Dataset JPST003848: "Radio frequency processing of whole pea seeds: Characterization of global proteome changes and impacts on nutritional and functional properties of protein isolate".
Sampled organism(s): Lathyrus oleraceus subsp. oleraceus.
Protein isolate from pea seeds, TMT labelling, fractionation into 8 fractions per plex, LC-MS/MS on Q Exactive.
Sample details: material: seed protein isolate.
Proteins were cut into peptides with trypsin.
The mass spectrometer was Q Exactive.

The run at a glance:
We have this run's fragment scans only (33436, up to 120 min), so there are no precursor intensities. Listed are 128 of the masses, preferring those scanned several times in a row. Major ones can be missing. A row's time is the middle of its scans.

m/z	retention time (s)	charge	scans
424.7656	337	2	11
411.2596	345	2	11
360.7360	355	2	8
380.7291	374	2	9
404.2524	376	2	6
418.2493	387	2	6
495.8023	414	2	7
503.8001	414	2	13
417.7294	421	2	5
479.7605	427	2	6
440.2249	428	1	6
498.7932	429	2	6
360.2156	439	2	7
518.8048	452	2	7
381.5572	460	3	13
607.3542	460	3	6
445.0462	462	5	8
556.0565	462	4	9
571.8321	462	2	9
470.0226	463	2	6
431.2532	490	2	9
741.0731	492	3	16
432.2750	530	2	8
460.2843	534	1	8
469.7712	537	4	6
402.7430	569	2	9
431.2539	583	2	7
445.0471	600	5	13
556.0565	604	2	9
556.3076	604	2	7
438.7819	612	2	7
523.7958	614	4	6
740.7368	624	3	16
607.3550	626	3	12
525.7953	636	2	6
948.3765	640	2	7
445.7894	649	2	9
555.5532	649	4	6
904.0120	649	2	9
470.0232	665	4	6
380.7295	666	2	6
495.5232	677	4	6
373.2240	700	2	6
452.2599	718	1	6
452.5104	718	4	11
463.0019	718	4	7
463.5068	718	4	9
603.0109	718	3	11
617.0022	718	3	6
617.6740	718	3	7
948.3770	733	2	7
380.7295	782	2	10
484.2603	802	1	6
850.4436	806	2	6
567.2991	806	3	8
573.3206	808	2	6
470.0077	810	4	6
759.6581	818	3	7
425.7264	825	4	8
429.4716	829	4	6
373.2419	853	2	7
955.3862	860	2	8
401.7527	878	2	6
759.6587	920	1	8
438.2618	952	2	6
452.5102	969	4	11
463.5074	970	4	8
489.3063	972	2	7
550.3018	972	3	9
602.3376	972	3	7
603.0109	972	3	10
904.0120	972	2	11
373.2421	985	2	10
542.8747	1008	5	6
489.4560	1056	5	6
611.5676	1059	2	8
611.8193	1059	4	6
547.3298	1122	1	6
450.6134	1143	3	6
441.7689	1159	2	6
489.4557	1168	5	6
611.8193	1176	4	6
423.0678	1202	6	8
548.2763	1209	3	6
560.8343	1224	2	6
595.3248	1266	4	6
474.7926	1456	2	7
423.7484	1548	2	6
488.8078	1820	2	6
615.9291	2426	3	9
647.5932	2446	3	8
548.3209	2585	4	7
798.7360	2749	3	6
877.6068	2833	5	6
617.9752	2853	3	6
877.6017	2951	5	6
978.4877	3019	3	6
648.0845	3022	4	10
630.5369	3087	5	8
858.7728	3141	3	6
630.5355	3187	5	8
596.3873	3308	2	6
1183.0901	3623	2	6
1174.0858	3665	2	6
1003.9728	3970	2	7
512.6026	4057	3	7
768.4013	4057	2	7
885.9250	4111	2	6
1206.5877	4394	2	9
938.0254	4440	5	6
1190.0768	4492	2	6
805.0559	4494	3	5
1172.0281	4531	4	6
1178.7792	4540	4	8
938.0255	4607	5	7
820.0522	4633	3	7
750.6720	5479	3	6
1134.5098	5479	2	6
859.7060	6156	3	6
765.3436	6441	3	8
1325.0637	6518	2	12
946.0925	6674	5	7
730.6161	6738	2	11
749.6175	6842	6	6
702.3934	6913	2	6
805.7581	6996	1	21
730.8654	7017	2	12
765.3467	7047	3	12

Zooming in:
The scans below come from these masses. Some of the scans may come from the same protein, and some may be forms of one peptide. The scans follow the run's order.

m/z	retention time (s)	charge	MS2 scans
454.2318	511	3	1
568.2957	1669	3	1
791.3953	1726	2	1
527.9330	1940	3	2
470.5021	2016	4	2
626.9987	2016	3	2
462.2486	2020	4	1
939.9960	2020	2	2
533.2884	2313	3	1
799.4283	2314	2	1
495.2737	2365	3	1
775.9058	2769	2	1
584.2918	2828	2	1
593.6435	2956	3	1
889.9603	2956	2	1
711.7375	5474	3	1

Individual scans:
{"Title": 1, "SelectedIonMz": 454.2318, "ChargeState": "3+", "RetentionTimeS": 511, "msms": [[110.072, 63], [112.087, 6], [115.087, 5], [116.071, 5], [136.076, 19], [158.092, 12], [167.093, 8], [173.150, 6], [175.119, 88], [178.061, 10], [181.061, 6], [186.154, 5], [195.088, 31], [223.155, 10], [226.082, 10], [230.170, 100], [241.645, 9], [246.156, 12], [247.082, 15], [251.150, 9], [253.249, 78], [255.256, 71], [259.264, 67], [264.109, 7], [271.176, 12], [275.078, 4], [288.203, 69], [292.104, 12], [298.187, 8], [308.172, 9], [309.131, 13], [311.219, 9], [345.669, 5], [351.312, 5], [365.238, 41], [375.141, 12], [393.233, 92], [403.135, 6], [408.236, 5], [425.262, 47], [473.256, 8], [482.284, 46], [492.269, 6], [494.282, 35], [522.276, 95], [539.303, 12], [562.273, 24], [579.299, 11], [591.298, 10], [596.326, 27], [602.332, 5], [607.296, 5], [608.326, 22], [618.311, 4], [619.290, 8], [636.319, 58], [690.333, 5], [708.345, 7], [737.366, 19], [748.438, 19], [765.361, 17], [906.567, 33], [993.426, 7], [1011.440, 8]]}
Fragment matches: 175.119 y1, 288.203 y2, 425.262 y3, 482.284 y4, 241.645 y4^2+, 596.326 y5, 393.233 b1, 522.276 b2, 636.319 b3, 765.361 b4, 158.092 y1-17, 271.176 y2-17, 408.236 y3-17, 579.299 y5-17, 708.345 y6-17, 618.311 b3-18, 619.290 b3-17, 365.238 a1, 494.282 a2, 608.326 a3, 737.366 a4, 167.093 int GH-28, 195.088 int GH, 223.155 int HI-28, 251.150 int HI, 308.172 int GHI, 309.131 int NGH, 110.072 imm(H), 112.087 imm(R-17), 136.076 imm(Y), 230.170 whole tag
Possible peptides:
1) [TMT6plex]-YENENGHIR | 99%
Protein: Vicilin 47k (vc-2, D3VNE2)

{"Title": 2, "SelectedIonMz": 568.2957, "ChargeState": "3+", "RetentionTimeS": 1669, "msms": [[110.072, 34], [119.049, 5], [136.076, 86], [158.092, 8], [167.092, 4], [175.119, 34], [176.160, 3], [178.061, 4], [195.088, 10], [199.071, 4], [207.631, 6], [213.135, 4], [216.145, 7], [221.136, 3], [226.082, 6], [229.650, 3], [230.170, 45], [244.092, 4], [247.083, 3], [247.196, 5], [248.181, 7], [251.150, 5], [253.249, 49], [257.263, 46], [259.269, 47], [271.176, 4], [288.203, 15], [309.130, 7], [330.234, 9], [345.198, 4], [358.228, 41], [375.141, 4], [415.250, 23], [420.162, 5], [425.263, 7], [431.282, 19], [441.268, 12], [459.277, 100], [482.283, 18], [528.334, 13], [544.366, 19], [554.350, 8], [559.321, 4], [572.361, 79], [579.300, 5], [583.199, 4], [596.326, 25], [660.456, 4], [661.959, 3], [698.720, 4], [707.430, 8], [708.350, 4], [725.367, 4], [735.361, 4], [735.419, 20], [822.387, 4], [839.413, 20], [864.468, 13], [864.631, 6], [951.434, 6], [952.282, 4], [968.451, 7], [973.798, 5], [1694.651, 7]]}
Against scan 1, the neutral mass is about 342.19 Da heavier. Recurring here: scan 1's y1, y2, y3, y4 and y5. Moved by the same mass: scan 1's b1 to 735.419 (b4 here), b2 to 864.468 (b5 here).
Fragment matches: 175.119 y1, 288.203 y2, 425.263 y3, 213.135 y3^2+, 482.283 y4, 596.326 y5, 725.367 y6, 839.413 y7, 968.451 y8, 358.228 b1, 459.277 b2, 572.361 b3, 735.419 b4, 864.468 b5, 158.092 y1-17, 271.176 y2-17, 579.300 y5-17, 822.387 y7-17, 951.434 y8-17, 441.268 b2-18, 554.350 b3-18, 330.234 a1, 431.282 a2, 544.366 a3, 707.430 a4, 167.092 int GH-28, 195.088 int GH, 226.082 int EN-18, 244.092 int EN, 251.150 int HI, 309.130 int NGH, 110.072 imm(H), 136.076 imm(Y), 230.170 whole tag
Possible peptides:
1) [TMT6plex]-QTLYENENGHIR | 99%
Protein: Vicilin 47k (vc-2, D3VNE2)

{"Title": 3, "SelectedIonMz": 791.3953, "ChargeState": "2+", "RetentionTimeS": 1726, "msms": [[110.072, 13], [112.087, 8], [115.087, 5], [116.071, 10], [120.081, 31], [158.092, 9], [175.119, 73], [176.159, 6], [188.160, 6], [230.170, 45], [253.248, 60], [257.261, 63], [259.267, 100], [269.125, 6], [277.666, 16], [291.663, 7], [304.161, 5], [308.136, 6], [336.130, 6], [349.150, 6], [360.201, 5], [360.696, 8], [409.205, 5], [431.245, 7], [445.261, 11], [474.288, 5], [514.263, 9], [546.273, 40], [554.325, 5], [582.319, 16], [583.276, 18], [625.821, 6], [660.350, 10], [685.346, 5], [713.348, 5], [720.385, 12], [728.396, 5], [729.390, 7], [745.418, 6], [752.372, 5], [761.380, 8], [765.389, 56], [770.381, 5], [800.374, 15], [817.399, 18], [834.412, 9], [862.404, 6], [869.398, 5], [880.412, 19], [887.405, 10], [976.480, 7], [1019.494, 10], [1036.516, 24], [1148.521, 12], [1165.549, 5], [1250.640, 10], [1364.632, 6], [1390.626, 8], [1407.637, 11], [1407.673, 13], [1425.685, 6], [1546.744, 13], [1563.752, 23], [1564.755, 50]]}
Fragment matches: 175.119 y1, 304.161 y2, 765.389 y6, 880.412 y7, 1036.516 y8, 431.245 b2, 546.273 b3, 817.399 b5, 409.205 b5^2+, 1165.549 b8, 583.276 b8^2+, 1407.673 b10, 158.092 y1-17, 514.263 y4-17, 660.350 y5-18, 862.404 y7-18, 1019.494 y8-17, 685.346 b4-17, 800.374 b5-17, 887.405 b6-17, 1148.521 b8-17, 349.150 int SFN, 112.087 imm(R-17), 120.081 imm(F), 230.170 whole tag
Possible peptides:
1) [TMT6plex]-SNDRN[Deamidated]SFNLER | 99%
Protein: Vicilin 47k (vc-2, D3VNE2)

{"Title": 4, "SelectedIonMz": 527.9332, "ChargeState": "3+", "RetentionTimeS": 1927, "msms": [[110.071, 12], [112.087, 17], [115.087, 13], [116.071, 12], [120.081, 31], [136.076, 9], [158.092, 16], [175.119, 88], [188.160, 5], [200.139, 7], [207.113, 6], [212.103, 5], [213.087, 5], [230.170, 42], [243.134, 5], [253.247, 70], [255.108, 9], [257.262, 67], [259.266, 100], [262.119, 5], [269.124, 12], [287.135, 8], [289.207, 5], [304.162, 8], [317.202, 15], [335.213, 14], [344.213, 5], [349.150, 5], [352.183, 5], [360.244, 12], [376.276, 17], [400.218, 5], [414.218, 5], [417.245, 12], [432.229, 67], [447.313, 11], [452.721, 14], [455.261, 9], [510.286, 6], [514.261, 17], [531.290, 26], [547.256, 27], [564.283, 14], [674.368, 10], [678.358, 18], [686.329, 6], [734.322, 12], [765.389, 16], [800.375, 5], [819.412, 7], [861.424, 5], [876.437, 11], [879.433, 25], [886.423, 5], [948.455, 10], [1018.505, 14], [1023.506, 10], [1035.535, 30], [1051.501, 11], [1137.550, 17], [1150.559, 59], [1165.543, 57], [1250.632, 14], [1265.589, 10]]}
Same neutral mass as scan 3, at another charge, but 3 min later. A modification may sit on another residue here, which would move the fragments between the two sites. The peaks in common include that scan's b8, y1, y2 and y6.
Fragment matches: 175.119 y1, 304.162 y2, 417.245 y3, 531.290 y4, 678.358 y5, 765.389 y6, 879.433 y7, 1035.535 y8, 1150.559 y9, 1265.589 y10, 317.202 b1, 432.229 b2, 547.256 b3, 352.183 b4^2+, 452.721 b6^2+, 1051.501 b7, 1165.543 b8, 158.092 y1-17, 287.135 y2-17, 400.218 y3-17, 514.261 y4-17, 861.424 y7-18, 1018.505 y8-17, 414.218 b2-18, 686.329 b4-17, 800.375 b5-17, 886.423 b6-18, 289.207 a1, 1023.506 a7, 1137.550 a8, 243.134 int LE, 262.119 int FN, 349.150 int NSF, 112.087 imm(R-17), 120.081 imm(F), 230.170 whole tag
Possible peptides:
1) [TMT6plex]-SN[Deamidated]DRNSFNLER | 99%
Protein: Vicilin 47k (vc-2, D3VNE2)

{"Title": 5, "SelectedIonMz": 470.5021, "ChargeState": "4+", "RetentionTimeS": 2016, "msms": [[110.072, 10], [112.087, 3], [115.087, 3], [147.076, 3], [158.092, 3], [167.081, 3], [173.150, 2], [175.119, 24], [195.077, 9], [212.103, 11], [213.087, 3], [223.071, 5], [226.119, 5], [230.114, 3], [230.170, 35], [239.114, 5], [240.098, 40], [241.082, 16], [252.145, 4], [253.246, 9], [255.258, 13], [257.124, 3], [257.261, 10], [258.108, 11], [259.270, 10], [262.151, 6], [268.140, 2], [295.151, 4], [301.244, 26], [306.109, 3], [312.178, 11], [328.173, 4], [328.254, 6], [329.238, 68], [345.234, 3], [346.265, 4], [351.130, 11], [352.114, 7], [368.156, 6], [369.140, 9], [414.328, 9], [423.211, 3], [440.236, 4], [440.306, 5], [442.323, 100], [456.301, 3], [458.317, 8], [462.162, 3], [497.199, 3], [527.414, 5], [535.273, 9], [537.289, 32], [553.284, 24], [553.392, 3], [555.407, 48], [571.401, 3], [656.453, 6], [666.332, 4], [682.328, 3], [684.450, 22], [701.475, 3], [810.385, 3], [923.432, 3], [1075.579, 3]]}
Fragment matches: 175.119 y1, 312.178 y2, 440.236 y3, 553.284 y4, 682.328 y5, 810.385 y6, 329.238 b1, 442.323 b2, 555.407 b3, 684.450 b4, 158.092 y1-17, 295.151 y2-17, 423.211 y3-17, 535.273 y4-18, 301.244 a1, 414.328 a2, 527.414 a3, 656.453 a4, 230.114 int EQ-28, 240.098 int EQ-18, 257.124 int QQ, 258.108 int EQ, 110.072 imm(H), 112.087 imm(R-17), 230.170 whole tag
Possible peptides:
1) [TMT6plex]-VLLEQQEQEP[Oxidation]QHR | 75%
Protein: Vicilin 47k (vc-2, D3VNE2), if the peptide is right

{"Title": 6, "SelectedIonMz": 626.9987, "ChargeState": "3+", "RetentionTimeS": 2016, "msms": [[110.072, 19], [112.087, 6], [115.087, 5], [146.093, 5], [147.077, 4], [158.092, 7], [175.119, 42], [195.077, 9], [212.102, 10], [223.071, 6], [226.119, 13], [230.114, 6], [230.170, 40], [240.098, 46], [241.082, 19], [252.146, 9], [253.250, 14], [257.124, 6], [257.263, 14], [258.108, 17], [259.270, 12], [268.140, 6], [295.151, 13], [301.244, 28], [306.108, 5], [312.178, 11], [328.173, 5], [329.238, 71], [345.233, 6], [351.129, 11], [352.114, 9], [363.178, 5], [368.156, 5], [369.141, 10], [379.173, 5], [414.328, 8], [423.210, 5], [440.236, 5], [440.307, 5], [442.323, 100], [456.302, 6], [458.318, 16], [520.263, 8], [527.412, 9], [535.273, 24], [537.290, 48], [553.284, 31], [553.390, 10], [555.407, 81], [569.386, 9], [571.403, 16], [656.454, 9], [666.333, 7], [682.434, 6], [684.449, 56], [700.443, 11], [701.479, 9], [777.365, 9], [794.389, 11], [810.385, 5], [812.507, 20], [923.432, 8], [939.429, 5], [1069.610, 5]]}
Fragment matches: no assignments
Possible peptides: no peptide assigned

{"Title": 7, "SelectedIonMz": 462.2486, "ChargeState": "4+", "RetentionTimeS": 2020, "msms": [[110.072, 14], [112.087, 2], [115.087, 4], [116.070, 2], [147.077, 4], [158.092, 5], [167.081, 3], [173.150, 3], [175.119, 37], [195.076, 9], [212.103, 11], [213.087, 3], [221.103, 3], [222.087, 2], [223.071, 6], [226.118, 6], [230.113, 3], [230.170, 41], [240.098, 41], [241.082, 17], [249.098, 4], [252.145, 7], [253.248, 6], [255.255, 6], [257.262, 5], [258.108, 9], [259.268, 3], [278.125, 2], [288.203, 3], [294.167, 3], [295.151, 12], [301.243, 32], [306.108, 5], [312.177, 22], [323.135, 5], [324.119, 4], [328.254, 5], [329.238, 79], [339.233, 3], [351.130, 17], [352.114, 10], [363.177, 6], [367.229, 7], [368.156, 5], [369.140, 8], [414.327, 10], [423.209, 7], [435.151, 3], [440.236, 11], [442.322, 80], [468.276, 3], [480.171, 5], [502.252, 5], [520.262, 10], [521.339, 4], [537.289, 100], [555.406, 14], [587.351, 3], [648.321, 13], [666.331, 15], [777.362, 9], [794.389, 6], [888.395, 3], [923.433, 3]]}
Fragment matches: no assignments
Possible peptides: no peptide assigned

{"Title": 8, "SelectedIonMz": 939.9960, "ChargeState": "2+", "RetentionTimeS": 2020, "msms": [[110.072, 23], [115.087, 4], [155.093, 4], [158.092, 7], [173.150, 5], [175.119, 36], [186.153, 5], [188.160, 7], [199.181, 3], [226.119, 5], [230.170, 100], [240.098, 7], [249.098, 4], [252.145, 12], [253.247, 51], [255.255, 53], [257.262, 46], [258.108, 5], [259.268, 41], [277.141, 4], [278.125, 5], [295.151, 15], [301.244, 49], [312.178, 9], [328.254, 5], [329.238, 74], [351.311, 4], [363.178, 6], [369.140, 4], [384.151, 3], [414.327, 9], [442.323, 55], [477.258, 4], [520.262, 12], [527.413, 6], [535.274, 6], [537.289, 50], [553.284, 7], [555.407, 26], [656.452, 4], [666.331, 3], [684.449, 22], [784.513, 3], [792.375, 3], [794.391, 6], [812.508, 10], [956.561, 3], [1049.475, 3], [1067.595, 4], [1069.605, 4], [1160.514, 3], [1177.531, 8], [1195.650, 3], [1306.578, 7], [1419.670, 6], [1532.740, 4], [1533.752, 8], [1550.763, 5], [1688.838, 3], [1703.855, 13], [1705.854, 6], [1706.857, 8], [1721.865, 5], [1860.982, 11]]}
Fragment matches: no assignments
Possible peptides: not identified

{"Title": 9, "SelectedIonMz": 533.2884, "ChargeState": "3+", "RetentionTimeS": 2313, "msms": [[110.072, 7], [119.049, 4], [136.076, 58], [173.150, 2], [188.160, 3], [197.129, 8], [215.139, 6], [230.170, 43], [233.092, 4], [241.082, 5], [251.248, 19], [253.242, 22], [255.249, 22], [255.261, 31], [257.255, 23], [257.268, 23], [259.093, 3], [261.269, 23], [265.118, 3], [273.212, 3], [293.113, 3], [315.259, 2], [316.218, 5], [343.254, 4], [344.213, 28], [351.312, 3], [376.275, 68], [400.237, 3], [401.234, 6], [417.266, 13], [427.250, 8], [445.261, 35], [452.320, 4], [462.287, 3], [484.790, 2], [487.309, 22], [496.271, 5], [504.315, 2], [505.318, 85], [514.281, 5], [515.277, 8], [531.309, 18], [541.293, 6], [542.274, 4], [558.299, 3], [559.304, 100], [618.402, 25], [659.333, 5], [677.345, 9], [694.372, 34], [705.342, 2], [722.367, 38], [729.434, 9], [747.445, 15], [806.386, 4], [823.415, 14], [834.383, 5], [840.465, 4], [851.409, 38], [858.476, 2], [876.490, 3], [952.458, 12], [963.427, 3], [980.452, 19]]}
Fragment matches: 376.275 y1, 505.318 y2, 618.402 y3, 747.445 y4, 876.490 y5, 344.213 b1, 445.261 b2, 559.304 b3, 722.367 b4, 851.409 b5, 980.452 b6, 487.309 y2-18, 729.434 y4-18, 858.476 y5-18, 427.250 b2-18, 541.293 b3-18, 542.274 b3-17, 705.342 b4-17, 834.383 b5-17, 963.427 b6-17, 316.218 a1, 417.266 a2, 531.309 a3, 694.372 a4, 823.415 a5, 952.458 a6, 241.082 int EE-18, 259.093 int EE, 265.118 int YE-28, 293.113 int YE, 136.076 imm(Y), 230.170 whole tag
Possible peptides:
1) [TMT6plex]-NTNYEEIEK[TMT6plex] | 99%
Protein: Vicilin 47k (vc-2, D3VNE2)

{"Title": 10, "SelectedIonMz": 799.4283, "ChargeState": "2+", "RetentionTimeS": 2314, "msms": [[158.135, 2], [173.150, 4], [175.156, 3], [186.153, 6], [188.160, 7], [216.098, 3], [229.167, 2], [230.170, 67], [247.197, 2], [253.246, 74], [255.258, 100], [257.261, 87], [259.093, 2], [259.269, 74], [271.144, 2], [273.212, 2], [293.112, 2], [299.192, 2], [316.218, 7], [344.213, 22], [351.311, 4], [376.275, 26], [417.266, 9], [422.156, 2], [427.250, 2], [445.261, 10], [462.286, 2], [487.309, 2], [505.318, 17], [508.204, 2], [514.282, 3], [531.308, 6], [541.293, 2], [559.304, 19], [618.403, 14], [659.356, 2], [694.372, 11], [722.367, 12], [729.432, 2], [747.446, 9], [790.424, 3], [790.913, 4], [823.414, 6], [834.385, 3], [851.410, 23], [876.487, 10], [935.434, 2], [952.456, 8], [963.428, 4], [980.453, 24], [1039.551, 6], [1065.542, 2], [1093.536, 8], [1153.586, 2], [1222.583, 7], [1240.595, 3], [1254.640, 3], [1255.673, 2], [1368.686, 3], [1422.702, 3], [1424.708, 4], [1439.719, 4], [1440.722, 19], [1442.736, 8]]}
The same neutral mass as scan 9, at another charge and at about the same time. Shared peaks include scan 9's b4, b5, b6, y1, y2, y3, y4 and y5.
Fragment matches: 376.275 y1, 505.318 y2, 618.403 y3, 747.446 y4, 876.487 y5, 1039.551 y6, 1153.586 y7, 1254.640 y8, 344.213 b1, 445.261 b2, 559.304 b3, 722.367 b4, 851.410 b5, 980.453 b6, 1093.536 b7, 1222.583 b8, 487.309 y2-18, 729.432 y4-18, 427.250 b2-18, 541.293 b3-18, 834.385 b5-17, 963.428 b6-17, 316.218 a1, 417.266 a2, 531.308 a3, 694.372 a4, 823.414 a5, 952.456 a6, 1065.542 a7, 790.424 precursor-18^2+, 790.913 precursor-17^2+, 422.156 int YEE, 508.204 int TNYE, 230.170 whole tag
Possible peptides:
1) [TMT6plex]-NTNYEEIEK[TMT6plex] | 99%
Protein: Vicilin 47k (vc-2, D3VNE2)

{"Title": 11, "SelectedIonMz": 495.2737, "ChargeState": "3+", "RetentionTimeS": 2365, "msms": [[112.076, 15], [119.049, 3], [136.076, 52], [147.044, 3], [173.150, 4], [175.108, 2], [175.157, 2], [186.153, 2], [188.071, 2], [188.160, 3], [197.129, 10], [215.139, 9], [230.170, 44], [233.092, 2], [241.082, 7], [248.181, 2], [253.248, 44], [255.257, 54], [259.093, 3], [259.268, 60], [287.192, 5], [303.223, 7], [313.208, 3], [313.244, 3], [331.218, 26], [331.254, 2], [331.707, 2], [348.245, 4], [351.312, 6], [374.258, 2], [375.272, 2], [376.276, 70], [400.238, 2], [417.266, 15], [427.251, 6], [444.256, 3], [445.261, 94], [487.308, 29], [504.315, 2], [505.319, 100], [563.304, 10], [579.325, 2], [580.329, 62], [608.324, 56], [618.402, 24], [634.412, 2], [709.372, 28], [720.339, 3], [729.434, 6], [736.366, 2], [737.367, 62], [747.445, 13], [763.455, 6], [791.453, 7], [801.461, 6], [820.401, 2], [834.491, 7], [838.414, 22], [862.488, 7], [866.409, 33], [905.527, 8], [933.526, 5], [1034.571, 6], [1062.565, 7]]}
Against scan 10, the neutral mass is about 114.04 Da lighter. Shared peaks include scan 10's y1, y2, y3 and y4. Moved by the same mass: that scan's b2 to 331.218 (b1 here), b3 to 445.261 (b2 here), b4 to 608.324 (b3 here), b5 to 737.367 (b4 here), b6 to 866.409 (b5 here).
Fragment matches: 376.276 y1, 505.319 y2, 618.402 y3, 747.445 y4, 331.218 b1, 445.261 b2, 608.324 b3, 737.367 b4, 866.409 b5, 487.308 y2-18, 729.434 y4-18, 427.251 b2-18, 720.339 b4-17, 303.223 a1, 417.266 a2, 580.329 a3, 709.372 a4, 838.414 a5, 241.082 int EE-18, 259.093 int EE, 136.076 imm(Y), 230.170 whole tag
Possible peptides:
1) [TMT6plex]-TNYEEIEK[TMT6plex] | 99%
Protein: Vicilin 47k (vc-2, D3VNE2)

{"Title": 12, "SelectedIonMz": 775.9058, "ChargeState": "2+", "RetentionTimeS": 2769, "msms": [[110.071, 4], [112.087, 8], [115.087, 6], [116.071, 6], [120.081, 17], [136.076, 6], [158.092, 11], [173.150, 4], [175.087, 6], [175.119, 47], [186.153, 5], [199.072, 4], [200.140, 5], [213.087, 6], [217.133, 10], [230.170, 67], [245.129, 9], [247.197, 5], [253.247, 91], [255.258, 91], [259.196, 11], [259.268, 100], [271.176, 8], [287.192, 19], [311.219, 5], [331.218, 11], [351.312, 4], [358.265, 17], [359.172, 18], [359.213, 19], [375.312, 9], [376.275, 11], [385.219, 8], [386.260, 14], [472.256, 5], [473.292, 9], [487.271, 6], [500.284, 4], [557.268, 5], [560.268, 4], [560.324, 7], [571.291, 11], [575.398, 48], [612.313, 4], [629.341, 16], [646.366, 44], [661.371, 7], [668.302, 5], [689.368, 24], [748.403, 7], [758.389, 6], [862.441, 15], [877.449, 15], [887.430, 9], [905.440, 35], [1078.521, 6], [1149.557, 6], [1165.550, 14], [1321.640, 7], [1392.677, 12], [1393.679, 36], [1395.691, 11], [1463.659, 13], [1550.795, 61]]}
Fragment matches: 175.119 y1, 646.366 y5, 862.441 y7, 1078.521 y9, 1165.550 y10, 287.192 b1, 386.260 b2, 473.292 b3, 560.324 b4, 689.368 b5, 905.440 b7, 1149.557 b9, 158.092 y1-17, 271.176 y2-17, 385.219 y3-17, 629.341 y5-17, 758.389 b6-18, 887.430 b7-18, 259.196 a1, 358.265 a2, 661.371 a5, 877.449 a7, 1550.795 precursor, 359.172 int PFN, 472.256 int PFNL, 112.087 imm(R-17), 120.081 imm(F), 230.170 whole tag
Possible peptides:
1) [TMT6plex]-GVSSESEPFNLR | 99%
Protein: a variant or close relative of Vicilin 47k (vc-2, D3VNE2)

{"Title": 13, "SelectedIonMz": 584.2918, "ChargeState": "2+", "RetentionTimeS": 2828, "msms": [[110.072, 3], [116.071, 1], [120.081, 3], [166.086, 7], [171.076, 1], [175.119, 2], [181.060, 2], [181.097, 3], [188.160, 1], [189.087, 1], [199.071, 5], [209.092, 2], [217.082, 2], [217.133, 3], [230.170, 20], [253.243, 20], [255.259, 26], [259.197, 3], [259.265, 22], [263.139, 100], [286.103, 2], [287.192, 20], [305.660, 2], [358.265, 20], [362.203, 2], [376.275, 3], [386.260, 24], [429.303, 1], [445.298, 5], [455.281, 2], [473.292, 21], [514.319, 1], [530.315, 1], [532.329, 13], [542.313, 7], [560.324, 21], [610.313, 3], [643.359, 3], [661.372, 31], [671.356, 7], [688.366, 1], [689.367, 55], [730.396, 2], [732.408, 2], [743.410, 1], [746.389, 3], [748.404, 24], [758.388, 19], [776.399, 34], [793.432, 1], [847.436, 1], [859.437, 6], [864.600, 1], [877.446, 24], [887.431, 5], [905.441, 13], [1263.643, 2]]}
Compared with scan 12, the neutral mass is about 383.23 Da lighter. Shared peaks include scan 12's b1, b2, b3, b4, b5 and b7. Moved by the same mass: scan 12's y5 to 263.139 (y2 here).
Fragment matches: 166.086 y1, 263.139 y2, 287.192 b1, 386.260 b2, 473.292 b3, 560.324 b4, 689.367 b5, 776.399 b6, 905.441 b7, 455.281 b3-18, 542.313 b4-18, 671.356 b5-18, 758.388 b6-18, 887.431 b7-18, 259.197 a1, 358.265 a2, 445.298 a3, 532.329 a4, 661.372 a5, 748.404 a6, 877.446 a7, 189.087 int SE-28, 199.071 int SE-18, 217.082 int SE, 120.081 imm(F), 230.170 whole tag
Possible peptides:
1) [TMT6plex]-GVSSESEPF | 99%
Protein: a variant or close relative of Vicilin 47k (vc-2, D3VNE2)

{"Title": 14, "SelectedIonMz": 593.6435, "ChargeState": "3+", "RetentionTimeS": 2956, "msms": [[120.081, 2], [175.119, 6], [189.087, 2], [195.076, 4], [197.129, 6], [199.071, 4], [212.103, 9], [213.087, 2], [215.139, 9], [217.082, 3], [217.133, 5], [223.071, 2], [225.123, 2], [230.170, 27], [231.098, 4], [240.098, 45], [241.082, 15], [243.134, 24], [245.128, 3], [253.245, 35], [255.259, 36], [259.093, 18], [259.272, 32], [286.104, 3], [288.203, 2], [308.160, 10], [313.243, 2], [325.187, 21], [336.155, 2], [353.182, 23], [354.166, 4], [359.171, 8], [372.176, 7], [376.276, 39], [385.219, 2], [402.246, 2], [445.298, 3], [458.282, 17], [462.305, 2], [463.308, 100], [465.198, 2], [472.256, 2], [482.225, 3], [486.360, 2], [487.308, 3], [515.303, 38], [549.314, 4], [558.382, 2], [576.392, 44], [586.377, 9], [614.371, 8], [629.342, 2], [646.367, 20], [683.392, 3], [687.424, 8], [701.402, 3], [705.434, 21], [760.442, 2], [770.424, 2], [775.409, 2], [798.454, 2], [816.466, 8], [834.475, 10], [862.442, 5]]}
Against scan 12, this peptide measures about 228.11 Da heavier. The peaks in common include that scan's y1, y5 and y7. Shifted by that mass: scan 12's b1 to 515.303 (b2 here), b2 to 614.371 (b3 here), b3 to 701.402 (b4 here).
Fragment matches: 175.119 y1, 288.203 y2, 402.246 y3, 549.314 y4, 646.367 y5, 775.409 y6, 862.442 y7, 458.282 b1, 515.303 b2, 614.371 b3, 701.402 b4, 385.219 y3-17, 629.342 y5-17, 683.392 b4-18, 770.424 b5-18, 487.308 a2, 586.377 a3, 120.081 imm(F), 230.170 whole tag
Possible peptides:
1) [TMT6plex]-K[Succinyl]GVSSESEPFNLR | 90%
Protein: a variant or close relative of Vicilin 47k (vc-2, D3VNE2)

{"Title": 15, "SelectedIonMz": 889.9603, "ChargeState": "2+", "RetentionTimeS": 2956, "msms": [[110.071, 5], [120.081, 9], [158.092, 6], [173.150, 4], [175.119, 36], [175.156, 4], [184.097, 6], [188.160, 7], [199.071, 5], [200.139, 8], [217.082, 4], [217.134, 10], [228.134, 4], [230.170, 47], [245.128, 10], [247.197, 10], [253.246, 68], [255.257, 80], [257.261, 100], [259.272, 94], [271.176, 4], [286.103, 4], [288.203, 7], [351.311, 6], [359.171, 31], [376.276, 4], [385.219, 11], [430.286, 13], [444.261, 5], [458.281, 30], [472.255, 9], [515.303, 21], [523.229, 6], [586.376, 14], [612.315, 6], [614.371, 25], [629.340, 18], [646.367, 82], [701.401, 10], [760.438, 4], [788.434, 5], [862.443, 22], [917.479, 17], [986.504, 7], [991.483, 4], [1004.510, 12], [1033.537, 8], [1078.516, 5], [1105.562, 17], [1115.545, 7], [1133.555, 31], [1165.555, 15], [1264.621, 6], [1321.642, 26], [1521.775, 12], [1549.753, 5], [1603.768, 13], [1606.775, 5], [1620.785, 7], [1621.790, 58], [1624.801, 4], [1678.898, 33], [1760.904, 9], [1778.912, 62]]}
Same neutral mass as scan 14, in a different charge state and at about the same time. Shared peaks include scan 14's b1, b2, b3, b4, y1, y2, y5 and y7.
Fragment matches: 175.119 y1, 288.203 y2, 646.367 y5, 862.443 y7, 991.483 y8, 1078.516 y9, 1165.555 y10, 1264.621 y11, 1321.642 y12, 458.281 b1, 515.303 b2, 614.371 b3, 701.401 b4, 788.434 b5, 917.479 b6, 1004.510 b7, 1133.555 b8, 158.092 y1-17, 271.176 y2-17, 385.219 y3-17, 629.340 y5-17, 986.504 b7-18, 1115.545 b8-18, 430.286 a1, 586.376 a3, 760.438 a5, 1105.562 a8, 1778.912 precursor, 359.171 int PFN, 472.255 int PFNL, 120.081 imm(F), 230.170 whole tag
Possible peptides:
1) [TMT6plex]-K[Succinyl]GVSSESEPFNLR | 90%
Protein: a variant or close relative of Vicilin 47k (vc-2, D3VNE2)

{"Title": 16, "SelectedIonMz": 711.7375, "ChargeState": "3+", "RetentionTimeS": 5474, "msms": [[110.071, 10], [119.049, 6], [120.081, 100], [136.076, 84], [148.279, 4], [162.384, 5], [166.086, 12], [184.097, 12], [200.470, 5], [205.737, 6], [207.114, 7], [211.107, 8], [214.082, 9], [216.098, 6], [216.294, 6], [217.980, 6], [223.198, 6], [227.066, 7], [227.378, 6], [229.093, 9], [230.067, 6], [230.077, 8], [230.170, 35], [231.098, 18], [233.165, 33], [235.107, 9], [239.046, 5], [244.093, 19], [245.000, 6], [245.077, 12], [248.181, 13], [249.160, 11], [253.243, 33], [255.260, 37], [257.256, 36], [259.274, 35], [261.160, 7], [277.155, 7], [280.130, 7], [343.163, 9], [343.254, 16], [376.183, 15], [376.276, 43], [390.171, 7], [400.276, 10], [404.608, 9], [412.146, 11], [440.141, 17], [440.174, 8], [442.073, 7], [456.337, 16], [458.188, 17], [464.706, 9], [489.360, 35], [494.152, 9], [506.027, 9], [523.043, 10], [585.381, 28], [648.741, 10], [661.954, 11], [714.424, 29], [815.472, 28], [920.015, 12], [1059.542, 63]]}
Fragment matches: 376.276 y1, 489.360 y2, 343.254 b1, 456.337 b2, 585.381 b3, 714.424 b4, 815.472 b5, 1059.542 b7, 230.170 whole tag
Possible peptides:
1) [TMT6plex]-LLEETEDELTELIK[TMT6plex] | 95%
Protein: DUF3456 domain-containing protein (KIW84_050290, A0A9D4WJ88)

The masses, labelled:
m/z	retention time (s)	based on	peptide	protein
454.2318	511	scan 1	[TMT6plex]-YENENGHIR	vc-2
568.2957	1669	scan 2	[TMT6plex]-QTLYENENGHIR	vc-2
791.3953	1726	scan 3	[TMT6plex]-SNDRN[Deamidated]SFNLER	vc-2
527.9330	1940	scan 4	[TMT6plex]-SN[Deamidated]DRNSFNLER	vc-2
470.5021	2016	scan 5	[TMT6plex]-VLLEQQEQEP[Oxidation]QHR (uncertain)	vc-2, if the peptide is right
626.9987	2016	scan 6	no label	-
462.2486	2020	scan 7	no label	-
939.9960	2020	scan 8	no label	-
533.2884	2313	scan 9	[TMT6plex]-NTNYEEIEK[TMT6plex]	vc-2
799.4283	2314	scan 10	[TMT6plex]-NTNYEEIEK[TMT6plex]	vc-2
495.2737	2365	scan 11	[TMT6plex]-TNYEEIEK[TMT6plex]	vc-2
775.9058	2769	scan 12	[TMT6plex]-GVSSESEPFNLR	a variant or close relative of vc-2
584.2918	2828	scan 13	[TMT6plex]-GVSSESEPF	a variant or close relative of vc-2
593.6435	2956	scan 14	[TMT6plex]-K[Succinyl]GVSSESEPFNLR	a variant or close relative of vc-2
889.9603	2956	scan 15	[TMT6plex]-K[Succinyl]GVSSESEPFNLR	a variant or close relative of vc-2
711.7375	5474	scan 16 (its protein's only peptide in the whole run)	[TMT6plex]-LLEETEDELTELIK[TMT6plex]	DUF3456 domain-containing protein (A0A9D4WJ88) (rests on one peptide)

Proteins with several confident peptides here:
- Scans 1, 2, 3, 4, 9, 10, 11, 12, 13, 14 and 15: 8 peptides of Vicilin 47k (vc-2, D3VNE2) or of its close relatives. Scan 5 may belong here too.